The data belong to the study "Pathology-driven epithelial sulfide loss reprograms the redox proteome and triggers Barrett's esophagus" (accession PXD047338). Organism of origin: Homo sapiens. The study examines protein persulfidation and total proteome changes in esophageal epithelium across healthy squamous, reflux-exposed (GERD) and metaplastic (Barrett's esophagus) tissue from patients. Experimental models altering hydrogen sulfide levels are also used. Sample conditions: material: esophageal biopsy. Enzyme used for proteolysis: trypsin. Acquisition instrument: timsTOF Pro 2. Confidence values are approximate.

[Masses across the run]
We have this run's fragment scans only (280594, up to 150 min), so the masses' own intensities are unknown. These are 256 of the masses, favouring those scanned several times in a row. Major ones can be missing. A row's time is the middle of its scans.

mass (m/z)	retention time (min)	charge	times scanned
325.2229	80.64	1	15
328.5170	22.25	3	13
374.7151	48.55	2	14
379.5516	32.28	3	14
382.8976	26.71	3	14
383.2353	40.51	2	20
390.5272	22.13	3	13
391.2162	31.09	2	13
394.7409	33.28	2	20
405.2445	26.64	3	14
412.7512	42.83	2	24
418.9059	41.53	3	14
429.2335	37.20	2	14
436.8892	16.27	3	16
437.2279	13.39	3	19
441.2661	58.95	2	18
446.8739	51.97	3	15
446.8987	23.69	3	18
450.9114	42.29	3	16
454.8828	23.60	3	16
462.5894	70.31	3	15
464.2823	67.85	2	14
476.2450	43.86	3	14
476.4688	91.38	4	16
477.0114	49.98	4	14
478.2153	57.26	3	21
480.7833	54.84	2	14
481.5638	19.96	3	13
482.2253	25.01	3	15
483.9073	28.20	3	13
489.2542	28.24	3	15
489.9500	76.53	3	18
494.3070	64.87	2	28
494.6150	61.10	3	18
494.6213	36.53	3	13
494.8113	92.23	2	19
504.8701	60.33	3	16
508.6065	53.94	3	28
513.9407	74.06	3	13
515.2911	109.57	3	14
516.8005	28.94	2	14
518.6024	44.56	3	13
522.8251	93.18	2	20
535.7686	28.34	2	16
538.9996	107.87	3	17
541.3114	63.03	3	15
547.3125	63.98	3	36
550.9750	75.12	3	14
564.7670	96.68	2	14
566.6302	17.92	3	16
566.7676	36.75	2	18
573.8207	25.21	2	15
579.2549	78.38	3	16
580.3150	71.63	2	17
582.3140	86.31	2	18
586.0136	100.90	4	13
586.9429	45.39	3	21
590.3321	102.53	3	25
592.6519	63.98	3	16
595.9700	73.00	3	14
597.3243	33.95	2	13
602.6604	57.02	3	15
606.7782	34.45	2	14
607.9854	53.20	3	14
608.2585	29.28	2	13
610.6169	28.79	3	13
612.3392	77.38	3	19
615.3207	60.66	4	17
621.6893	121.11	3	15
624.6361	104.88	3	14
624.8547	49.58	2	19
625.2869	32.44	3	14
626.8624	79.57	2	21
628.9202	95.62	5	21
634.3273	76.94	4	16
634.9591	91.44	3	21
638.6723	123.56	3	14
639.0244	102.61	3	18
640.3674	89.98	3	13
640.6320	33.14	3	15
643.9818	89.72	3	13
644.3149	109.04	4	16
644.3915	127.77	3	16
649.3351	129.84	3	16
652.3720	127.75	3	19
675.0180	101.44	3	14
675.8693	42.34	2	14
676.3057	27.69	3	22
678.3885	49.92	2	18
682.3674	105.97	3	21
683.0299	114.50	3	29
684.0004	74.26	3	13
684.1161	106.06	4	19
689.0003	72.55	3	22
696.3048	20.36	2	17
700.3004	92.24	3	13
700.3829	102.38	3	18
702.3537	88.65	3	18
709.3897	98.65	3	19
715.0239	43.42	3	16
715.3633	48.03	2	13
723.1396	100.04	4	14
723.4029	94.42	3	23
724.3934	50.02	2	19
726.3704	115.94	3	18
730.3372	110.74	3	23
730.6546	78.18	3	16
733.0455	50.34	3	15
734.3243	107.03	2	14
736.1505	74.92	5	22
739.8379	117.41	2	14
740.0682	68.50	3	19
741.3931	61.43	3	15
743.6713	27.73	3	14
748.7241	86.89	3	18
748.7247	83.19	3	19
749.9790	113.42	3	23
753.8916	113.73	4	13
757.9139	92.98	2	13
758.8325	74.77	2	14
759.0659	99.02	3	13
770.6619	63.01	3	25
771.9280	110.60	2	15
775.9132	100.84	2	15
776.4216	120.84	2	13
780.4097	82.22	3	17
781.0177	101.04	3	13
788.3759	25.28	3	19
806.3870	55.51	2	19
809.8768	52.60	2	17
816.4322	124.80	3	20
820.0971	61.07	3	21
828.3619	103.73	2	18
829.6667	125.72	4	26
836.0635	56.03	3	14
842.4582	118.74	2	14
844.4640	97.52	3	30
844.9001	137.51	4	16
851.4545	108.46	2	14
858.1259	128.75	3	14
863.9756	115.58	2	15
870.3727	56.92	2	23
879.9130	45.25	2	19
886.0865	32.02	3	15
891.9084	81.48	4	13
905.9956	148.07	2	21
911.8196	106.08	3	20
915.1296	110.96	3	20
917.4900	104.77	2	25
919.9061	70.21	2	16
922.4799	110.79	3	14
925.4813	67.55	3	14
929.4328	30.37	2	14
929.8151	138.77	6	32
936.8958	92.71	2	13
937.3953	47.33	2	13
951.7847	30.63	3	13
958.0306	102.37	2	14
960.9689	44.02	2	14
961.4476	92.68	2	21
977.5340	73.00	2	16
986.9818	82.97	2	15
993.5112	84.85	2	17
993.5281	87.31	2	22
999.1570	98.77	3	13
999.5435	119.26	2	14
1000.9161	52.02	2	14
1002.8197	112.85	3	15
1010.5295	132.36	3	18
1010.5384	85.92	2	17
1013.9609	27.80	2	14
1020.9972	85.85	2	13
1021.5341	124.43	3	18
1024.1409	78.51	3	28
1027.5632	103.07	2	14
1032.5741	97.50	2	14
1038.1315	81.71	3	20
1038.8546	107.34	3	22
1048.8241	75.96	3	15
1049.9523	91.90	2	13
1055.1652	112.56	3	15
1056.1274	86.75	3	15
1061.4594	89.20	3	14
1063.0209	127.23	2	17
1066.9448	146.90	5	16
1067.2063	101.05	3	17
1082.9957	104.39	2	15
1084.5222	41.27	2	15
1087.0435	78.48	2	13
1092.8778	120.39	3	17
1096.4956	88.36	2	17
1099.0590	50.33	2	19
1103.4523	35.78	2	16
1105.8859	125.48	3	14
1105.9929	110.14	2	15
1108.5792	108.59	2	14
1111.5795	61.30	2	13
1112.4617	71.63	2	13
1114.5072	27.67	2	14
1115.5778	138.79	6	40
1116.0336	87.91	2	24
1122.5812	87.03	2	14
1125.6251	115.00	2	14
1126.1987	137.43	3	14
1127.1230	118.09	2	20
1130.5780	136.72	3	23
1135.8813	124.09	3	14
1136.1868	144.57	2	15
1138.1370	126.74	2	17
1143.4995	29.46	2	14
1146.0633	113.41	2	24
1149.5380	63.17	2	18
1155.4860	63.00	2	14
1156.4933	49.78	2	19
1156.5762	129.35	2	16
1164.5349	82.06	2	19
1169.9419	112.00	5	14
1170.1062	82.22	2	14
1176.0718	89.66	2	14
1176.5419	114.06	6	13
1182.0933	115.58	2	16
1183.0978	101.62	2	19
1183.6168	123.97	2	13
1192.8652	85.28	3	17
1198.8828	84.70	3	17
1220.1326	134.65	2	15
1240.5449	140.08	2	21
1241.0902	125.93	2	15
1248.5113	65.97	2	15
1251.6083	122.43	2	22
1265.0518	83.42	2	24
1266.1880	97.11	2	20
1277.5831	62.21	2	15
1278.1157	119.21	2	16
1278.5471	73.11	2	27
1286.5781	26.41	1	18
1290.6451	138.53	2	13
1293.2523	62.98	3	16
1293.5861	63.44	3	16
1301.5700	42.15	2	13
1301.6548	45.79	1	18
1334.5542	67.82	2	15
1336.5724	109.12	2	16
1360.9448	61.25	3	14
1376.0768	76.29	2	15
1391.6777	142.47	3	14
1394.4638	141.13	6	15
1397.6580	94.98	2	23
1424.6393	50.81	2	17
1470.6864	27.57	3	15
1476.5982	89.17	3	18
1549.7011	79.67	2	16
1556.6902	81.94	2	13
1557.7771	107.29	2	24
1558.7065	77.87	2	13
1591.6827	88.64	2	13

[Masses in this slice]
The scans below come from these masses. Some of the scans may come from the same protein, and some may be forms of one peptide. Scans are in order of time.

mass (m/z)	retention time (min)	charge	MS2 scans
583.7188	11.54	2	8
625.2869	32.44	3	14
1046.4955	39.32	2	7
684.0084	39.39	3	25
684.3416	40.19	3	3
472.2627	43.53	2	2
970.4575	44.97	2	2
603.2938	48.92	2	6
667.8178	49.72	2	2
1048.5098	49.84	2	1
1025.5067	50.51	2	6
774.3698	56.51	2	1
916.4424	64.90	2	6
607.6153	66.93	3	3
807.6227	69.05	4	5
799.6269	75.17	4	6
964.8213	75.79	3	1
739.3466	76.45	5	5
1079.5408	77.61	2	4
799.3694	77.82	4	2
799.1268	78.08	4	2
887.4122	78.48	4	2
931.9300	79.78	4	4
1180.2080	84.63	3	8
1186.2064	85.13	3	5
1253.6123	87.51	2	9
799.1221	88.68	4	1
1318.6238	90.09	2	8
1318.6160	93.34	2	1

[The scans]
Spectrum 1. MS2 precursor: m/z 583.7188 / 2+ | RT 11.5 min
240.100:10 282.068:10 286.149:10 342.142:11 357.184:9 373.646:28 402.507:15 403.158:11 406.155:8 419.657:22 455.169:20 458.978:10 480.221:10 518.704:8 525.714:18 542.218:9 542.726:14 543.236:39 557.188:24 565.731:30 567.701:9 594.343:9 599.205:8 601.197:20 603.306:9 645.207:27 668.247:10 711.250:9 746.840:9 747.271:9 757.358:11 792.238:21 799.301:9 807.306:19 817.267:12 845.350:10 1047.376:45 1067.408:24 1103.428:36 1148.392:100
Best match: no confident match

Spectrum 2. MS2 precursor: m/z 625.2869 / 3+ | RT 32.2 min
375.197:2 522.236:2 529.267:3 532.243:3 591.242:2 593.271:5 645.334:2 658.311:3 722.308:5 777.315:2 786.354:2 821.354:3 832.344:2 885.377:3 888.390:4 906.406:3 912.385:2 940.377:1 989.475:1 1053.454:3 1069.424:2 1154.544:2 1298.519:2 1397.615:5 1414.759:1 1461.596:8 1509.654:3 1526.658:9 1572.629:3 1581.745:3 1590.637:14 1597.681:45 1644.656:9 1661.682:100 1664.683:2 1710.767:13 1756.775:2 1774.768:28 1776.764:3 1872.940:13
Best match: VLAEM[+31.9898]REQYEAM[+15.9949]AER (fair, 80%); other (speculative, 20%)
Protein: Keratin, type I cytoskeletal 13 (KRT13, P13646) (or a close relative), a common contaminant, if the peptide is right
Assignments:
1661.682 → y13+
1597.681 → y13-CH4SO+
1774.768 → y14+
1590.637 → y12+
1710.767 → y14-CH4SO+
1644.656 → y13-NH3+
1526.658 → y12-CH4SO+
1461.596 → y11+
1397.615 → y11-CH4SO+
593.271 → y5+
722.308 → y6+
529.267 → y5-CH4SO+
885.377 → y7+
658.311 → y6-CH4SO+
1572.629 → y12-H2O+
1756.775 → y14-H2O+
375.197 → y3+
522.236 → y4+
989.475 → b8+

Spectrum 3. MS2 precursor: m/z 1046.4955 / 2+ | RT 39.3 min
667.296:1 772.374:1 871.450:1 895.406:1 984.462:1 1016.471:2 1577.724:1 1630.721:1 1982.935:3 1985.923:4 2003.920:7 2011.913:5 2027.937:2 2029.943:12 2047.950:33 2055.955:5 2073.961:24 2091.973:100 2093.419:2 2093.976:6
Best match: SAELNKEVSTNTAM[+15.9949]IQTSK with an aluminium ion in place of three protons (+23.958 Da) (unlocalised) (tentative, 40%); other (tentative, 60%)
Protein: Keratin, type I cytoskeletal 13 (KRT13, P13646) (or a close relative), a common contaminant, if the peptide is right
Assignments:
2091.973 → p+
895.406 → b8+
1577.724 → y14+

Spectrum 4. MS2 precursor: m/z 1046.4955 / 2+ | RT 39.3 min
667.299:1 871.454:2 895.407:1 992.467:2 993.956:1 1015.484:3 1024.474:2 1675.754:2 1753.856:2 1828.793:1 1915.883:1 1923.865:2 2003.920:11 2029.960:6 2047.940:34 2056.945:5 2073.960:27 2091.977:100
Best match: SAELNKEVSTNTAM[+15.9949]IQTSK + an aluminium ion in place of three protons (+23.958 Da) (site open) (tentative, 40%); other (tentative, 60%)
Protein: Keratin, type I cytoskeletal 13 (KRT13, P13646) (or a close relative), a common contaminant, if the peptide is right
Assignments:
2091.977 → p+
992.467 → y9-NH3+
1915.883 → y17-H2O+
895.407 → b8+
993.956 → y18-H2O++

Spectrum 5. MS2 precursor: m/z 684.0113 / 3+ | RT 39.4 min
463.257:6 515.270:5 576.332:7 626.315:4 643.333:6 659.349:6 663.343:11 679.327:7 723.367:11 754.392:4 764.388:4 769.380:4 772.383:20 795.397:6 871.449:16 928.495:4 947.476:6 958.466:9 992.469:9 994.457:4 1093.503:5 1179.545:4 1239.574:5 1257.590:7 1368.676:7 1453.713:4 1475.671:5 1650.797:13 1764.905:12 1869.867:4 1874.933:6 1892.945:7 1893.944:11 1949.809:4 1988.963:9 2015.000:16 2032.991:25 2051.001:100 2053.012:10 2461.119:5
Best match: SAELNKEVST[-18.0106]NTAM[+15.9949]IQTSK (speculative, 25%); SAELNKEVS[-18.0106]TNTAM[+15.9949]IQTSK (speculative, 5%); SAELNKEVSTNT[-18.0106]AM[+15.9949]IQTSK (speculative, 5%); other (fair, 65%)
Protein: Keratin, type I cytoskeletal 13 (KRT13, P13646) (or a close relative), a common contaminant, if the peptide is right
Assignments (best match):
772.383 → b7+
871.449 → b8+
723.367 → y6+
992.469 → y9-NH3+
958.466 → b9+
576.332 → y5+
1874.933 → y17-NH3+
463.257 → y4+
643.333 → b6+
1239.574 → b12-NH3+
1179.545 → y11+
626.315 → b6-NH3+

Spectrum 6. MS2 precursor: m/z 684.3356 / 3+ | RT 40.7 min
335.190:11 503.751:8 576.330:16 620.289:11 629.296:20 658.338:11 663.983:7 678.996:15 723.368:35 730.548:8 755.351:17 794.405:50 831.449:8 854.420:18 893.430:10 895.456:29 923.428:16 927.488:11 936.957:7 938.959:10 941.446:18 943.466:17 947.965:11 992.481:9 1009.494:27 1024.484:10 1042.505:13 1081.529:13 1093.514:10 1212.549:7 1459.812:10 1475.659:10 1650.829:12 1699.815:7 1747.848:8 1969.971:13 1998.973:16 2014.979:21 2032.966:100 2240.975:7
Best match: SAELN[-17.0265]KEVSTNTAM[+15.9949]IQTSK (fair, 65%); other (speculative, 35%)
Protein: Keratin, type I cytoskeletal 13 (KRT13, P13646) (or a close relative), a common contaminant, if the peptide is right
Assignments:
794.405 → y7+
723.368 → y6+
895.456 → y8+
1009.494 → y9+
629.296 → b12++
941.446 → b9+
854.420 → b8+
755.351 → b7+
923.428 → b9-H2O+
576.330 → y5+
1042.505 → b10+
620.289 → b12-H2O++
335.190 → y3+
1024.484 → b10-H2O+
1093.514 → y10-NH3+
1475.659 → b14+
992.481 → y9-NH3+
831.449 → y8-CH4SO+

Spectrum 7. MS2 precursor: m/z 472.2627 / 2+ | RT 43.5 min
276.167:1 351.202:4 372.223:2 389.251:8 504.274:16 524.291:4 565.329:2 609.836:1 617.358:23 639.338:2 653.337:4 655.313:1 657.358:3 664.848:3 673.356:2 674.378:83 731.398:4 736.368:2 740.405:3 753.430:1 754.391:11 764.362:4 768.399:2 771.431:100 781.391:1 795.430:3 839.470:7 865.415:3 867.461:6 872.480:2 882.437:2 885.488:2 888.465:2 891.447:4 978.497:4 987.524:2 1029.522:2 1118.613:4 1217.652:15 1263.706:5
Best match: ATPGIDLTR (firm, 99%)
Protein: Keratin, type I cytoskeletal 13 (KRT13, P13646) (or a close relative), a common contaminant
Assignments:
771.431 → y7+
674.378 → y6+
617.358 → y5+
504.274 → y4+
389.251 → y3+
657.358 → y6-NH3+
872.480 → y8+
372.223 → y3-NH3+
276.167 → y2+

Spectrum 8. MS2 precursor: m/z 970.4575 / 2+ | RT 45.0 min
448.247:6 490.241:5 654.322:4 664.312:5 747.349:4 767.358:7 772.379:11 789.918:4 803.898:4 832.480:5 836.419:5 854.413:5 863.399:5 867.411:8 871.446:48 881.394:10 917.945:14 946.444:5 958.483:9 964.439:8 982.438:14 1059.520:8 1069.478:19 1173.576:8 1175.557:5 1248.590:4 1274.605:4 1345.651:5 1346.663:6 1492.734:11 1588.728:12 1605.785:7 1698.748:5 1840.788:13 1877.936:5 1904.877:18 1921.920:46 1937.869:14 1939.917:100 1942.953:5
Best match: SAELNKEVSTNTAM[+15.9949]IQTS (firm, 99%)
Protein: Keratin, type I cytoskeletal 13 (KRT13, P13646) (or a close relative), a common contaminant
Assignments:
1939.917 → p+
871.446 → b8+
1069.478 → y10+
917.945 → b17++
982.438 → y9+
1588.728 → b15-NH3+
772.379 → b7+
881.394 → y8+
958.483 → b9+
867.411 → b16++
964.439 → y9-H2O+
1059.520 → b10+
1173.576 → b11+
1605.785 → b15+
767.358 → y7+
1346.663 → b13+ 13C
448.247 → y4+
863.399 → y8-H2O+
854.413 → b8-NH3+
1345.651 → b13+
664.312 → b13-H2O++
1274.605 → b12+

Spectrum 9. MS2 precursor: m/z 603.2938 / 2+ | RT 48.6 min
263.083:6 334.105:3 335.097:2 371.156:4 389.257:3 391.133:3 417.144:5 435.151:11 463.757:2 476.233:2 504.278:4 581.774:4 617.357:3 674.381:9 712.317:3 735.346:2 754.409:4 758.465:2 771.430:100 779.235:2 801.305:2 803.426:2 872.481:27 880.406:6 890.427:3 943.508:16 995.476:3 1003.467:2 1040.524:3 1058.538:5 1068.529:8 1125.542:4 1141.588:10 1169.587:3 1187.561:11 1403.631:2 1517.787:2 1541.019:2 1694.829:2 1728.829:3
Against scan 7, this peptide measures about 262.06 Da heavier. Recurring here: that scan's y4+, y5+, y6+, y7+ and y8+.
Best match: M[+15.9949]DATPGIDLTR (firm, 99%)
Protein: Keratin, type I cytoskeletal 13 (KRT13, P13646) (or a close relative), a common contaminant
Assignments:
771.430 → y7+
872.481 → y8+
943.508 → y9+
435.151 → b4+
674.381 → y6+
417.144 → b4-H2O+
1058.538 → y10+
754.409 → y7-NH3+
371.156 → b4-CH4SO+
504.278 → y4+
334.105 → b3+
617.357 → y5+
1040.524 → y10-H2O+
463.757 → y9-NH3++

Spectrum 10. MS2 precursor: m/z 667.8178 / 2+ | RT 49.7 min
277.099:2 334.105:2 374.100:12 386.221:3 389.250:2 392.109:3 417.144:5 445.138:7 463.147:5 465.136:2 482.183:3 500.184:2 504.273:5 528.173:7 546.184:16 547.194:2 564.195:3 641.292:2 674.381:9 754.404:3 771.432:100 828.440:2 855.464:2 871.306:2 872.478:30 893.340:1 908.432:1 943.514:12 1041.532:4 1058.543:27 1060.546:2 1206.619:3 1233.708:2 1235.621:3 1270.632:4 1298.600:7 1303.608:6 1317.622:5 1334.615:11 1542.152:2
Relative to scan 9, this peptide measures about 129.05 Da heavier. Shared peaks include that scan's y4+, y6+, y7+, y8+, y9+ and y10+. Moved by the same mass: that scan's b3+ to 463.147 (b4+ here), b4+ to 564.195 (b5+ here).
Best match: EM[+15.9949]DATPGIDLTR (firm, 99%)
Protein: Keratin, type I cytoskeletal 13 (KRT13, P13646) (or a close relative), a common contaminant
Assignments:
771.432 → y7+
872.478 → y8+
1058.543 → y10+
546.184 → b5-H2O+
374.100 → b3-H2O+
943.514 → y9+
1334.615 → p+
674.381 → y6+
445.138 → b4-H2O+
504.273 → y4+
463.147 → b4+
564.195 → b5+
386.221 → y7++
392.109 → b3+
754.404 → y7-NH3+
389.250 → y3+
334.105 → internal-M[+15.9949]DA

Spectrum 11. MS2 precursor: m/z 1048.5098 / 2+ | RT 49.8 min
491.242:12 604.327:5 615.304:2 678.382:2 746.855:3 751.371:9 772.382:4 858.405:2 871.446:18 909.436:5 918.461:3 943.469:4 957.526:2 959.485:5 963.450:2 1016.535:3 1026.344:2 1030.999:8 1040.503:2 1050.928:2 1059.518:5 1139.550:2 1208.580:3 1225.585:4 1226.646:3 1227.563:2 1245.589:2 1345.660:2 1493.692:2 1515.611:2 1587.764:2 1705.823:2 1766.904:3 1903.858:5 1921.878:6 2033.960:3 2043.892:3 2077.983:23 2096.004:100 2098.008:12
Best match: SAELNKEVSTNTAM[+15.9949]IQTSK[+27.9949] (speculative, 35%); other (fair, 65%)
Protein: Keratin, type I cytoskeletal 13 (KRT13, P13646) (or a close relative), a common contaminant, if the peptide is right
Assignments:
2096.004 → p+
871.446 → b8+
491.242 → y4+
751.371 → y6+
604.327 → y5+
909.436 → b17-NH3++
1059.518 → b10+
1225.585 → y11+
772.382 → b7+
746.855 → b14++
858.405 → b16-H2O++
1345.660 → b13+
1587.764 → b15-H2O+

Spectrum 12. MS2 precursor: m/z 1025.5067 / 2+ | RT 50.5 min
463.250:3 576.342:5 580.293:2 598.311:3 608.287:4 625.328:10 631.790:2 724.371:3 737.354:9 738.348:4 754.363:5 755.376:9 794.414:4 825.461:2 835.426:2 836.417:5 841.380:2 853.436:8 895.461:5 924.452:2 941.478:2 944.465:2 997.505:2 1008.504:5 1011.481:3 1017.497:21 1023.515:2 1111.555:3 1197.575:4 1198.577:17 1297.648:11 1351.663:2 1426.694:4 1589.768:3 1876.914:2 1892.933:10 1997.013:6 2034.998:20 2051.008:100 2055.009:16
Best match: S[-18.0106]AELNKEVSTNTAM[+15.9949]IQTSK (speculative, 15%); SAE[-18.0106]LNKEVSTNTAM[+15.9949]IQTSK (speculative, 15%); other (fair, 70%)
Protein: Keratin, type I cytoskeletal 13 (KRT13, P13646) (or a close relative), a common contaminant, if the peptide is right
Assignments (best match):
625.328 → b6+
1892.933 → y17-NH3+
737.354 → b7-NH3+
853.436 → b8+
836.417 → b8-NH3+
754.363 → b7+
576.342 → y5+
895.461 → y8+
1197.575 → y11+
794.414 → y7+
463.250 → y4+
835.426 → b8-H2O+
1023.515 → b10-H2O+

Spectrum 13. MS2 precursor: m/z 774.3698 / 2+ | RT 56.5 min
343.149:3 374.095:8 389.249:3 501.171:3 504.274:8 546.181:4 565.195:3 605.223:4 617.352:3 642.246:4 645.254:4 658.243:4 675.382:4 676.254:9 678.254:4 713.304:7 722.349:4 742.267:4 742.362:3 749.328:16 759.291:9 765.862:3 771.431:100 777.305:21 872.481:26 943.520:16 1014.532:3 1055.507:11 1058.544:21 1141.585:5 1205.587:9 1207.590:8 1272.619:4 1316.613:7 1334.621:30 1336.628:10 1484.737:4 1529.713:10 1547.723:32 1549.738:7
Compared with scan 10, the neutral mass is about 213.10 Da heavier. The peaks in common include scan 10's y3+, y4+, y7+, y8+, y9+ and y10+. Shifted by that mass: scan 10's b3+ to 605.223 (b5+ here), b4+ to 676.254 (b6+ here), b5+ to 777.305 (b7+ here).
Best match: NVEM[+15.9949]DATPGIDLTR (firm, 99%)
Protein: Keratin, type I cytoskeletal 13 (KRT13, P13646) (or a close relative), a common contaminant
Assignments:
771.431 → y7+
1547.723 → p+
1334.621 → y12+
872.481 → y8+
1058.544 → y10+
777.305 → b7+
943.520 → y9+
759.291 → b7-H2O+
676.254 → b6+
1205.587 → y11+
504.274 → y4+
1316.613 → y12-H2O+
713.304 → b7-CH4SO+
1141.585 → y11-CH4SO+
605.223 → b5+
658.243 → b6-H2O+
617.352 → y5+
389.249 → y3+
765.862 → p-NH3++

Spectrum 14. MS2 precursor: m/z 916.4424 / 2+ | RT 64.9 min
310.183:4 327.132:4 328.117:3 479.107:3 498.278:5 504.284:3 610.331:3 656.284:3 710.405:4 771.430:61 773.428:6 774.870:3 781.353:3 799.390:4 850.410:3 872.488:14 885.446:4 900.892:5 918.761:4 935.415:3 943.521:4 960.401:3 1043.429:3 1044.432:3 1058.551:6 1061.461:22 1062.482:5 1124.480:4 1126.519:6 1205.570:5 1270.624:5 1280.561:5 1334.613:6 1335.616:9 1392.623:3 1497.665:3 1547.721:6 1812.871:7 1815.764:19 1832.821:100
Compared with scan 13, this peptide measures about 284.15 Da heavier. The peaks in common include scan 13's y4+, y7+, y8+, y9+, y10+, y11+ and y12+. Moved by the same mass: scan 13's b6+ to 960.401 (b9+ here), b7+ to 1061.461 (b10+ here).
Best match: GQVNVEM[+15.9949]DATPGIDLTR (firm, 99%)
Protein: Keratin, type I cytoskeletal 13 (KRT13, P13646) (or a close relative), a common contaminant
Assignments:
771.430 → y7+
1061.461 → b10+
872.488 → y8+
1335.616 → y12+ 13C
1058.551 → y10+
1547.721 → y14+
1334.613 → y12+
1270.624 → y12-CH4SO+
1205.570 → y11+
943.521 → y9+
1044.432 → b10-NH3+
1043.429 → b10-H2O+
504.284 → y4+
960.401 → b9+

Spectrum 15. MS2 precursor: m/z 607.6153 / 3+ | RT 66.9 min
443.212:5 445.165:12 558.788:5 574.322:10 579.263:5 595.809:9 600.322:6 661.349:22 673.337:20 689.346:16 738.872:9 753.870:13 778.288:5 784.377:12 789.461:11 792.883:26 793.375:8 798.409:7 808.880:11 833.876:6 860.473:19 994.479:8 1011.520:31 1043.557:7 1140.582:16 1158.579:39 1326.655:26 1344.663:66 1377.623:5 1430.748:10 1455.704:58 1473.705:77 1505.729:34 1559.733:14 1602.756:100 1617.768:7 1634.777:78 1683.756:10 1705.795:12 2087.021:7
Best match: DAEEWFH[+15.9949]TKSAELNK (fair, 65%); DAEEW[+15.9949]FHTKSAELNK (speculative, 5%); other (speculative, 30%)
Protein: Keratin, type I cytoskeletal 13 (KRT13, P13646) (or a close relative), a common contaminant, if the peptide is right
Assignments (best match):
1634.777 → y13+
1505.729 → y12+
661.349 → y6+
445.165 → b4+
1705.795 → y14+
808.880 → y13-H2O++
789.461 → y7+
574.322 → y5+
595.809 → y10++
1043.557 → y9+
1617.768 → y13-NH3+

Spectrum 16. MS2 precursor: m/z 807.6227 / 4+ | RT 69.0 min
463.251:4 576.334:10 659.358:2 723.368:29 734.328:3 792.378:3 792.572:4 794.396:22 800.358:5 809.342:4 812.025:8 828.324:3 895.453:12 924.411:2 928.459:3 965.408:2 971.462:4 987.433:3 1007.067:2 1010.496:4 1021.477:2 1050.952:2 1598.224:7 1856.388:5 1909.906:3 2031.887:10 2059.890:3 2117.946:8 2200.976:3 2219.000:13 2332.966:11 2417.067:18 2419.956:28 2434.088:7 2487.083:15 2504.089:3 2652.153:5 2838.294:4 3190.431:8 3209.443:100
Best match: DAEEW[+15.9949]FHTKSAELNKEVSTNTAM[+15.9949]IQTSK (speculative, 25%); other (fair, 75%)
Protein: Keratin, type I cytoskeletal 13 (KRT13, P13646) (or a close relative), a common contaminant, if the peptide is right
Assignments:
723.368 → y6+
794.396 → y7+
2417.067 → b21-NH3+
2487.083 → b22-H2O+
2219.000 → b19+
895.453 → y8+
576.334 → y5+
2117.946 → b18+
812.025 → b21+++
2434.088 → b21+
2652.153 → b23+
463.251 → y4+
971.462 → y25+++
2200.976 → b19-H2O+
1909.906 → y17+
928.459 → y24+++
1050.952 → b18-NH3++

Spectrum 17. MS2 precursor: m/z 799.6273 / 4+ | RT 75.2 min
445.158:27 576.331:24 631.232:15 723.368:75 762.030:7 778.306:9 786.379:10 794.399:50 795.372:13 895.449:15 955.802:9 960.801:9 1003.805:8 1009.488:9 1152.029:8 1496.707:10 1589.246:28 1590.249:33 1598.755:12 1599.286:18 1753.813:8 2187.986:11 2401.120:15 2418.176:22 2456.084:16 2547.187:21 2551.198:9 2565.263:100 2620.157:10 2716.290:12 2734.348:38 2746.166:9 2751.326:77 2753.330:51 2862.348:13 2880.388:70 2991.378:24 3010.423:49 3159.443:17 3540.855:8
Best match: DAEEWFHTKSAELNKEVSTNTAMIQTSK (tentative, 60%); other (tentative, 40%)
Protein: Keratin, type I cytoskeletal 13 (KRT13, P13646) (or a close relative), a common contaminant, if the peptide is right
Assignments:
2565.263 → y23+
2751.326 → y24+
2880.388 → y25+
2734.348 → y24-NH3+
445.158 → b4+
2991.378 → y26-H2O+
576.331 → y5+
2418.176 → y22+
631.232 → b5+
2401.120 → b21-NH3+
2862.348 → y25-H2O+
795.372 → p-NH3++++
2716.290 → b24-NH3+
2620.157 → b23+
1496.707 → y26-NH3++
960.801 → y25+++
778.306 → b6+
1003.805 → y26+++

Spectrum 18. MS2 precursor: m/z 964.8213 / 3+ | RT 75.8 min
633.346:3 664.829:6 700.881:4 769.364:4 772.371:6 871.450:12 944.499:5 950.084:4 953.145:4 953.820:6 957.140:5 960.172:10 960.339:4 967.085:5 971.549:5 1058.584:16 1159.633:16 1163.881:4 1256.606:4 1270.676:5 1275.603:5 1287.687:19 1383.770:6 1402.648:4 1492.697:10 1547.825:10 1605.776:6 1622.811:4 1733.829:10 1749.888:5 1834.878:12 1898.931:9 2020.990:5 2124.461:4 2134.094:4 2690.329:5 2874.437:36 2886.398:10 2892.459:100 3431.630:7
Best match: SAELNKEVSTNTAM[+15.9949]IQTSKTEIT[-18.0106]ELR (speculative, 10%); SAELNKEVSTNTAM[+15.9949]IQTSKT[-18.0106]EITELR (speculative, 10%); SAELNKEVSTNTAM[+15.9949]IQTSKTEITE[-18.0106]LR (speculative, 10%); SAELNKEVSTNTAM[+15.9949]IQTSKTE[-18.0106]ITELR (speculative, 5%); other (fair, 65%)
Protein: Keratin, type I cytoskeletal 13 (KRT13, P13646) (or a close relative), a common contaminant, if the peptide is right
Assignments (best match):
2892.459 → p+
1287.687 → y11+
1159.633 → y10+
1058.584 → y9+
1834.878 → b17+
871.450 → b8+
1547.825 → y13+
1733.829 → b16+
1492.697 → b14+
664.829 → b13-NH3++
772.371 → b7+
1605.776 → b15+
971.549 → y8+
1270.676 → y11-NH3+
700.881 → y12++
1256.606 → b12-H2O+

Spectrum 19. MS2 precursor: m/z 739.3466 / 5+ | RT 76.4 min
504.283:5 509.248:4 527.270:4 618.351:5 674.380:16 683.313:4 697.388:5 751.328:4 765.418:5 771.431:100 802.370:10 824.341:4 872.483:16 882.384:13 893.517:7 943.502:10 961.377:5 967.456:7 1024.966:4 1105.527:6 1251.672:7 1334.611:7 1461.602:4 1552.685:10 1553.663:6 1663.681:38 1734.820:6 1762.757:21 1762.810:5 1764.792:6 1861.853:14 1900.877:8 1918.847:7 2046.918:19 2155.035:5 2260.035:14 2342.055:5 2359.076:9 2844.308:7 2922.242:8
Best match: KNHEEEM[+31.9898]KEFSNQVVGQVNVEM[+15.9949]DATPGIDLTR (speculative, 35%); other (fair, 65%)
Protein: Keratin, type I cytoskeletal 13 (KRT13, P13646) (or a close relative), a common contaminant, if the peptide is right
Assignments:
771.431 → y7+
1663.681 → b13+
1762.757 → b14+
2046.918 → b17+
674.380 → y6+
872.483 → y8+
1861.853 → b15+
2260.035 → b19+
943.502 → y9+
2359.076 → b20+
2922.242 → b25+
1900.877 → b16-H2O+
1334.611 → y12+
1918.847 → b16+
504.283 → y4+
2342.055 → b20-NH3+
509.248 → b4+

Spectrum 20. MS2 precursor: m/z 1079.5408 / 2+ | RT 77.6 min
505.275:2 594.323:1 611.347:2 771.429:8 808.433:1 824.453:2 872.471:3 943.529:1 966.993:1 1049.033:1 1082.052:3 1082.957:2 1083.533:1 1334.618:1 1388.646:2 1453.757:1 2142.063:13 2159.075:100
Against scan 14, this peptide measures about 326.20 Da heavier. Recurring here: scan 14's y7+, y8+, y9+ and y12+.
Best match: QVVGQVNVEM[+15.9949]DATPGIDLTR (good, 90%)
Protein: Keratin, type I cytoskeletal 13 (KRT13, P13646) (or a close relative), a common contaminant
Assignments:
771.429 → y7+
872.471 → y8+
824.453 → b8+
611.347 → b6+
943.529 → y9+
1334.618 → y12+
594.323 → b6-NH3+

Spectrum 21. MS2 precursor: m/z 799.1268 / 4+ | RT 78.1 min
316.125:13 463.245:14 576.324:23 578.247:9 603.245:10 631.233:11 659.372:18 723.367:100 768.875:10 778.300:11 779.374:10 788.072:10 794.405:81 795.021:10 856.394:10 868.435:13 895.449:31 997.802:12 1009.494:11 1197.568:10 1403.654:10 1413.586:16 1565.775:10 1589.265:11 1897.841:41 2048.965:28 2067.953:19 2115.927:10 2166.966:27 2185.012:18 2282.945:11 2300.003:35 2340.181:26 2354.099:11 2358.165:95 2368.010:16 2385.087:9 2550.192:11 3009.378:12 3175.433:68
Best match: DAEEWFHT[-18.0106]KSAELNKEVSTNTAM[+15.9949]IQTSK (speculative, 15%); DAEEWFHTKSAE[-18.0106]LNKEVSTNTAM[+15.9949]IQTSK (speculative, 10%); DAEEWFHTKS[-18.0106]AELNKEVSTNTAM[+15.9949]IQTSK (speculative, 10%); other (fair, 65%)
Protein: Keratin, type I cytoskeletal 13 (KRT13, P13646) (or a close relative), a common contaminant, if the peptide is right
Assignments (best match):
723.367 → y6+
794.405 → y7+
1897.841 → b16+
895.449 → y8+
2166.966 → b19-H2O+
576.324 → y5+
659.372 → y6-CH4SO+
2185.012 → b19+
1413.586 → b12+
463.245 → y4+
316.125 → internal-EW
631.233 → b5+
778.300 → b6+
1009.494 → y9+
768.875 → y14-NH3++
1197.568 → y11+

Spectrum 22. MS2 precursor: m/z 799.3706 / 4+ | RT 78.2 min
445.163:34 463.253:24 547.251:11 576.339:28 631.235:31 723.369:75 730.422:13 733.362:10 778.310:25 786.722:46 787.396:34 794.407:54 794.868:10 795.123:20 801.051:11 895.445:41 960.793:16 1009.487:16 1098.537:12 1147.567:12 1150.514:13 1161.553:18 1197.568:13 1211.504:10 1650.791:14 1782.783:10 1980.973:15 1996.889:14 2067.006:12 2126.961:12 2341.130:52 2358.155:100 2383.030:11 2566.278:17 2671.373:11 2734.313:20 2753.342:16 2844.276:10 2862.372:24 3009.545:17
Best match: DAEEWFHTKSAELN[-17.0265]KEVSTNTAM[+15.9949]IQTSK (speculative, 30%); other (fair, 70%)
Protein: Keratin, type I cytoskeletal 13 (KRT13, P13646) (or a close relative), a common contaminant, if the peptide is right
Assignments:
723.369 → y6+
794.407 → y7+
895.445 → y8+
445.163 → b4+
631.235 → b5+
576.339 → y5+
778.310 → b6+
463.253 → y4+
2862.372 → y25-NH3+
795.123 → p-NH3++++
1009.487 → y9+
1650.791 → y15+
1197.568 → y11+
1150.514 → b20++
801.051 → b21+++
794.868 → p-H2O++++

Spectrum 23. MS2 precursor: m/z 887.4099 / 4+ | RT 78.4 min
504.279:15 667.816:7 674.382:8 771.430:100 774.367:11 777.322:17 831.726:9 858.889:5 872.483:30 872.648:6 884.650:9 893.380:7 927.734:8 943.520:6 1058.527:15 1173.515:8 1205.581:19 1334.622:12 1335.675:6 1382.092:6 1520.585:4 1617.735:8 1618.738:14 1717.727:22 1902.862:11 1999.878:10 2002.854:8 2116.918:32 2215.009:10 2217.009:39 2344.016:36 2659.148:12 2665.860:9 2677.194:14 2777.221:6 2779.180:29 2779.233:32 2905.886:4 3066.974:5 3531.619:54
Best match: NHE[+14.0157]EEMKEFSNQVVGQVNVEM[+15.9949]DATPGIDLTR (speculative, 10%); NHEE[+14.0157]EMKEFSNQVVGQVNVEM[+15.9949]DATPGIDLTR (speculative, 10%); NHEEE[+14.0157]MKEFSNQVVGQVNVEM[+15.9949]DATPGIDLTR (speculative, 10%); NHEEEMKE[+14.0157]FSNQVVGQVNVEM[+15.9949]DATPGIDLTR (speculative, 10%); other (tentative, 60%)
Protein: Keratin, type I cytoskeletal 13 (KRT13, P13646) (or a close relative), a common contaminant, if the peptide is right
Assignments (best match):
771.430 → y7+
872.483 → y8+
1205.581 → y11+
504.279 → y4+
1334.622 → y12+
774.367 → y14++
674.382 → y6+
667.816 → y12++
943.520 → y9+

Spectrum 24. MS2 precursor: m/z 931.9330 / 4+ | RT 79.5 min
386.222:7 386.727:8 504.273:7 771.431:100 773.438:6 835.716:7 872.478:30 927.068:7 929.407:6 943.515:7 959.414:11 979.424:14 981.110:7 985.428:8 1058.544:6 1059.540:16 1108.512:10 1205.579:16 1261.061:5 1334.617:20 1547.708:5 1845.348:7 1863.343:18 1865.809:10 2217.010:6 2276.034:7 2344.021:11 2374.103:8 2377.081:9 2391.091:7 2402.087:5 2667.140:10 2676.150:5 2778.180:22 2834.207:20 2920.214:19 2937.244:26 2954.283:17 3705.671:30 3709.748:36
Best match: KNHEEEMKEFS[+79.9663]NQVVGQVNVEMDATPGIDLTR (tentative, 40%); other (tentative, 60%)
Protein: Keratin, type I cytoskeletal 13 (KRT13, P13646) (or a close relative), a common contaminant, if the peptide is right
Assignments:
771.431 → y7+
872.478 → y8+
2937.244 → b25-NH3+
2954.283 → b25+
2667.140 → b22+
985.428 → b25+++
943.515 → y9+
504.273 → y4+
386.222 → y7++
1058.544 → y10+

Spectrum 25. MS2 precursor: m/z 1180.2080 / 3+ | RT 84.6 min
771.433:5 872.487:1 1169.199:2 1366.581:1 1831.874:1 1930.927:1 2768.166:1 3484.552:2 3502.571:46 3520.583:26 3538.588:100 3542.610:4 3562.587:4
Best match: NHEEEMKEFSNQVVGQVNVEMDATPGIDLTR with a sodium ion in place of a proton (+21.982 Da) (unlocalised) (tentative, 40%); other (tentative, 60%)
Protein: Keratin, type I cytoskeletal 13 (KRT13, P13646) (or a close relative), a common contaminant, if the peptide is right
Assignments:
771.433 → y7+
2768.166 → b24+
872.487 → y8+

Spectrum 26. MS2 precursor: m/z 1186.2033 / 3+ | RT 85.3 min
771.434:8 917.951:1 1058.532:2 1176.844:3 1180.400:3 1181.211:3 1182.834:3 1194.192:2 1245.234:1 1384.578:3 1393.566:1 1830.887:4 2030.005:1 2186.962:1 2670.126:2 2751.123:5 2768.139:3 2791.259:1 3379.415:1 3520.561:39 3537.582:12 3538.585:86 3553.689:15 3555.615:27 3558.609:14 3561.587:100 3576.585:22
Best match: NHEEEMKEFSNQVVGQVNVEM[+15.9949]DATPGIDLTR and an aluminium ion in place of three protons (+23.958 Da), position not fixed by the fragments (speculative, 35%); NHEEEM[+15.9949]KEFSNQVVGQVNVEMDATPGIDLTR + an aluminium ion in place of three protons (+23.958 Da) (site open) (speculative, 5%); other (tentative, 60%)
Protein: Keratin, type I cytoskeletal 13 (KRT13, P13646) (or a close relative), a common contaminant, if the peptide is right
Assignments (best match):
771.434 → y7+
1384.578 → b24-H2O++
2768.139 → b24-H2O+
1058.532 → y10+
1393.566 → b24++
2030.005 → y19+

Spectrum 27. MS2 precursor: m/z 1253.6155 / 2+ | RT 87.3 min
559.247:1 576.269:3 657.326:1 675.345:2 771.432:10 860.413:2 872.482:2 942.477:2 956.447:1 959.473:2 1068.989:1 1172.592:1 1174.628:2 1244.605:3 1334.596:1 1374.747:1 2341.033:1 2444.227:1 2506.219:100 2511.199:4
Compared with scan 20, the neutral mass is about 348.15 Da heavier. The peaks in common include that scan's y7+, y8+ and y12+. Moved by the same mass: that scan's b8+ to 1172.592 (b11+ here).
Best match: FSNQVVGQVNVEM[+15.9949]DATPGIDLTR (good, 90%)
Protein: Keratin, type I cytoskeletal 13 (KRT13, P13646) (or a close relative), a common contaminant
Assignments:
2506.219 → p+
771.432 → y7+
1244.605 → p-H2O++
576.269 → b5+
942.477 → b9-NH3+
675.345 → b6+
959.473 → b9+
860.413 → b8+
872.482 → y8+
559.247 → b5-NH3+
1172.592 → b11+
1334.596 → y12+
657.326 → b6-H2O+

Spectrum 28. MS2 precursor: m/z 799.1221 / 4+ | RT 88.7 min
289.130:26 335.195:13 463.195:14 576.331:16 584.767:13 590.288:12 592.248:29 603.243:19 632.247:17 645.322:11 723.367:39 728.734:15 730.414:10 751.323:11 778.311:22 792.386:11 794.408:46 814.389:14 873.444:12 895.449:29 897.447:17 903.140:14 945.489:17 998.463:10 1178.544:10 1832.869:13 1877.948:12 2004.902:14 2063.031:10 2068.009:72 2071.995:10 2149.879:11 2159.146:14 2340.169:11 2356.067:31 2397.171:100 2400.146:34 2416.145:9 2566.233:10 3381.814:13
Best match: DAEEWFHTKSAELNKEVST[-18.0106]NTAM[+15.9949]IQTSK (speculative, 15%); DAEEWFHTKSAELNKEVS[-18.0106]TNTAM[+15.9949]IQTSK (speculative, 10%); other (fair, 75%)
Protein: Keratin, type I cytoskeletal 13 (KRT13, P13646) (or a close relative), a common contaminant, if the peptide is right
Assignments (best match):
794.408 → y7+
723.367 → y6+
2400.146 → b21+
895.449 → y8+
778.311 → b6+
576.331 → y5+
463.195 → internal-EWF
335.195 → y3+
873.444 → y16-NH3++
590.288 → y11++
730.414 → y7-CH4SO+

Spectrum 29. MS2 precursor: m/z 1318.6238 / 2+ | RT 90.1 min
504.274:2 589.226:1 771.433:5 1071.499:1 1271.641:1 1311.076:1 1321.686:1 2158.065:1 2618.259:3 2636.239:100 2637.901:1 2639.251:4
Best match: EFSN[+0.9840]QVVGQVNVEM[+15.9949]DATPGIDLTR (tentative, 40%); EFSNQ[+0.9840]VVGQVNVEM[+15.9949]DATPGIDLTR (speculative, 10%); other (tentative, 50%)
Protein: Keratin, type I cytoskeletal 13 (KRT13, P13646) (or a close relative), a common contaminant, if the peptide is right
Assignments (best match):
2636.239 → p+
771.433 → y7+
504.274 → y4+
1071.499 → b10-H2O+
589.226 → b5-H2O+
2158.065 → y20+

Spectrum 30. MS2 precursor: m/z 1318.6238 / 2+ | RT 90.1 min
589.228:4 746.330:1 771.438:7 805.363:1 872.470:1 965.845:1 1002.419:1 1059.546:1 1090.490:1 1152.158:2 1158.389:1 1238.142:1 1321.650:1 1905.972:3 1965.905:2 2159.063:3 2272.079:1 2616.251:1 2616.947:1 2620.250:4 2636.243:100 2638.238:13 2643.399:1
Best match: EFSNQ[+0.9840]VVGQVNVEM[+15.9949]DATPGIDLTR (speculative, 35%); EFSN[+0.9840]QVVGQVNVEM[+15.9949]DATPGIDLTR (speculative, 15%); other (tentative, 50%)
Protein: Keratin, type I cytoskeletal 13 (KRT13, P13646) (or a close relative), a common contaminant, if the peptide is right
Assignments (best match):
2636.243 → p+
771.438 → y7+
589.228 → b5-H2O+
2159.063 → y20+
805.363 → b7+
872.470 → y8+

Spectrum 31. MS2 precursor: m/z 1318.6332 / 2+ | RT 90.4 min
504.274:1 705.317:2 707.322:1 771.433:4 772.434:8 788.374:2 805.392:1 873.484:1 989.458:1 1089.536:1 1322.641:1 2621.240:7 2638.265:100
Best match: EFSNQVVGQVNVEM[+15.9949]DATPGIDLTR as its M+1 isotope (tentative, 50%); other (tentative, 50%)
Protein: Keratin, type I cytoskeletal 13 (KRT13, P13646) (or a close relative), a common contaminant, if the peptide is right
Assignments:
772.434 → y7+ 13C
771.433 → y7+
705.317 → b6+
989.458 → b9+
504.274 → y4+

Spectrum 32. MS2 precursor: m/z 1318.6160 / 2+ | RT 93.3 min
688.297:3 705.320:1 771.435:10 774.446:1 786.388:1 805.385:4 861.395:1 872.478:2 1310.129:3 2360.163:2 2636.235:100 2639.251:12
Best match: EFSNQVVGQVN[+0.9840]VEM[+15.9949]DATPGIDLTR (speculative, 30%); EFSNQVVGQ[+0.9840]VNVEM[+15.9949]DATPGIDLTR (speculative, 15%); EFSNQVVGQVNVEM[+15.9949]DATPGIDLTR as its M+1 isotope (speculative, 10%); other (tentative, 45%)
Protein: Keratin, type I cytoskeletal 13 (KRT13, P13646) (or a close relative), a common contaminant, if the peptide is right
Assignments (best match):
2636.235 → p+
771.435 → y7+
688.297 → b6-NH3+
1310.129 → p-NH3++
872.478 → y8+
2360.163 → y22+
786.388 → b7-H2O+
705.320 → b6+
861.395 → b8+

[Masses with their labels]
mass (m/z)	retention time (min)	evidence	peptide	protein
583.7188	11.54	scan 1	unknown	-
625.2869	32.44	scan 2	VLAEM[+31.9898]REQYEAM[+15.9949]AER (uncertain)	KRT13 (or a close relative), a contaminant, if the peptide is right
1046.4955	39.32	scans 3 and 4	SAELNKEVSTNTAM[+15.9949]IQTSK plus an aluminium ion in place of three protons (+23.958 Da), site not determined (only a guess)	KRT13 (or a close relative), a contaminant, if the peptide is right
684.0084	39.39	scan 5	SAELNKEVST[-18.0106]NTAM[+15.9949]IQTSK (only a guess)	KRT13 (or a close relative), a contaminant, if the peptide is right
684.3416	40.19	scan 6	SAELN[-17.0265]KEVSTNTAM[+15.9949]IQTSK (uncertain)	KRT13 (or a close relative), a contaminant, if the peptide is right
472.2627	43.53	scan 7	ATPGIDLTR	KRT13 (or a close relative), a contaminant
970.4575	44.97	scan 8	SAELNKEVSTNTAM[+15.9949]IQTS	KRT13 (or a close relative), a contaminant
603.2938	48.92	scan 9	M[+15.9949]DATPGIDLTR	KRT13 (or a close relative), a contaminant
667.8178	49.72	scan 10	EM[+15.9949]DATPGIDLTR	KRT13 (or a close relative), a contaminant
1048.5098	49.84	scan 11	SAELNKEVSTNTAM[+15.9949]IQTSK[+27.9949] (only a guess)	KRT13 (or a close relative), a contaminant, if the peptide is right
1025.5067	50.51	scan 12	S[-18.0106]AELNKEVSTNTAM[+15.9949]IQTSK (only a guess)	KRT13 (or a close relative), a contaminant, if the peptide is right
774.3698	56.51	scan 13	NVEM[+15.9949]DATPGIDLTR	KRT13 (or a close relative), a contaminant
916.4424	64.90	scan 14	GQVNVEM[+15.9949]DATPGIDLTR	KRT13 (or a close relative), a contaminant
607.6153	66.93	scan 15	DAEEWFH[+15.9949]TKSAELNK (uncertain)	KRT13 (or a close relative), a contaminant, if the peptide is right
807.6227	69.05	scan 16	DAEEW[+15.9949]FHTKSAELNKEVSTNTAM[+15.9949]IQTSK (only a guess)	KRT13 (or a close relative), a contaminant, if the peptide is right
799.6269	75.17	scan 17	DAEEWFHTKSAELNKEVSTNTAMIQTSK (uncertain)	KRT13 (or a close relative), a contaminant, if the peptide is right
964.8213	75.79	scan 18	SAELNKEVSTNTAM[+15.9949]IQTSKTEIT[-18.0106]ELR (only a guess)	KRT13 (or a close relative), a contaminant, if the peptide is right
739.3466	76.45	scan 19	KNHEEEM[+31.9898]KEFSNQVVGQVNVEM[+15.9949]DATPGIDLTR (only a guess)	KRT13 (or a close relative), a contaminant, if the peptide is right
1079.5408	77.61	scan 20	QVVGQVNVEM[+15.9949]DATPGIDLTR	KRT13 (or a close relative), a contaminant
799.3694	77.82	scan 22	DAEEWFHTKSAELN[-17.0265]KEVSTNTAM[+15.9949]IQTSK (only a guess)	KRT13 (or a close relative), a contaminant, if the peptide is right
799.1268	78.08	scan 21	DAEEWFHT[-18.0106]KSAELNKEVSTNTAM[+15.9949]IQTSK (only a guess)	KRT13 (or a close relative), a contaminant, if the peptide is right
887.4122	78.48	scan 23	NHE[+14.0157]EEMKEFSNQVVGQVNVEM[+15.9949]DATPGIDLTR (only a guess)	KRT13 (or a close relative), a contaminant, if the peptide is right
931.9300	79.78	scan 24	KNHEEEMKEFS[+79.9663]NQVVGQVNVEMDATPGIDLTR (only a guess)	KRT13 (or a close relative), a contaminant, if the peptide is right
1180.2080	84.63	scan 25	NHEEEMKEFSNQVVGQVNVEMDATPGIDLTR with a sodium ion in place of a proton (+21.982 Da) (unlocalised) (only a guess)	KRT13 (or a close relative), a contaminant, if the peptide is right
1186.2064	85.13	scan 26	NHEEEMKEFSNQVVGQVNVEM[+15.9949]DATPGIDLTR, carrying an aluminium ion in place of three protons (+23.958 Da) at an undetermined site (only a guess)	KRT13 (or a close relative), a contaminant, if the peptide is right
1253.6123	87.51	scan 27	FSNQVVGQVNVEM[+15.9949]DATPGIDLTR	KRT13 (or a close relative), a contaminant
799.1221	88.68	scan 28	DAEEWFHTKSAELNKEVST[-18.0106]NTAM[+15.9949]IQTSK (only a guess)	KRT13 (or a close relative), a contaminant, if the peptide is right
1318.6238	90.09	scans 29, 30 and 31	EFSNQVVGQVNVEM[+15.9949]DATPGIDLTR as its M+1 isotope (uncertain)	KRT13 (or a close relative), a contaminant, if the peptide is right
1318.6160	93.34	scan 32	EFSNQVVGQVN[+0.9840]VEM[+15.9949]DATPGIDLTR (only a guess)	KRT13 (or a close relative), a contaminant, if the peptide is right

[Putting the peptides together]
- Scans 7, 8, 9, 10, 13, 14, 20 and 27: 8 peptides of Keratin, type I cytoskeletal 13 (KRT13, P13646), a common contaminant. These scans cover residues 250-272 and 300-317 of its 458 residues. Scans 2, 3, 4, 5, 6, 11, 12, 15, 16, 17, 18, 19, 21, 22, 23, 24, 25, 26, 28, 29, 30, 31 and 32 may belong here too.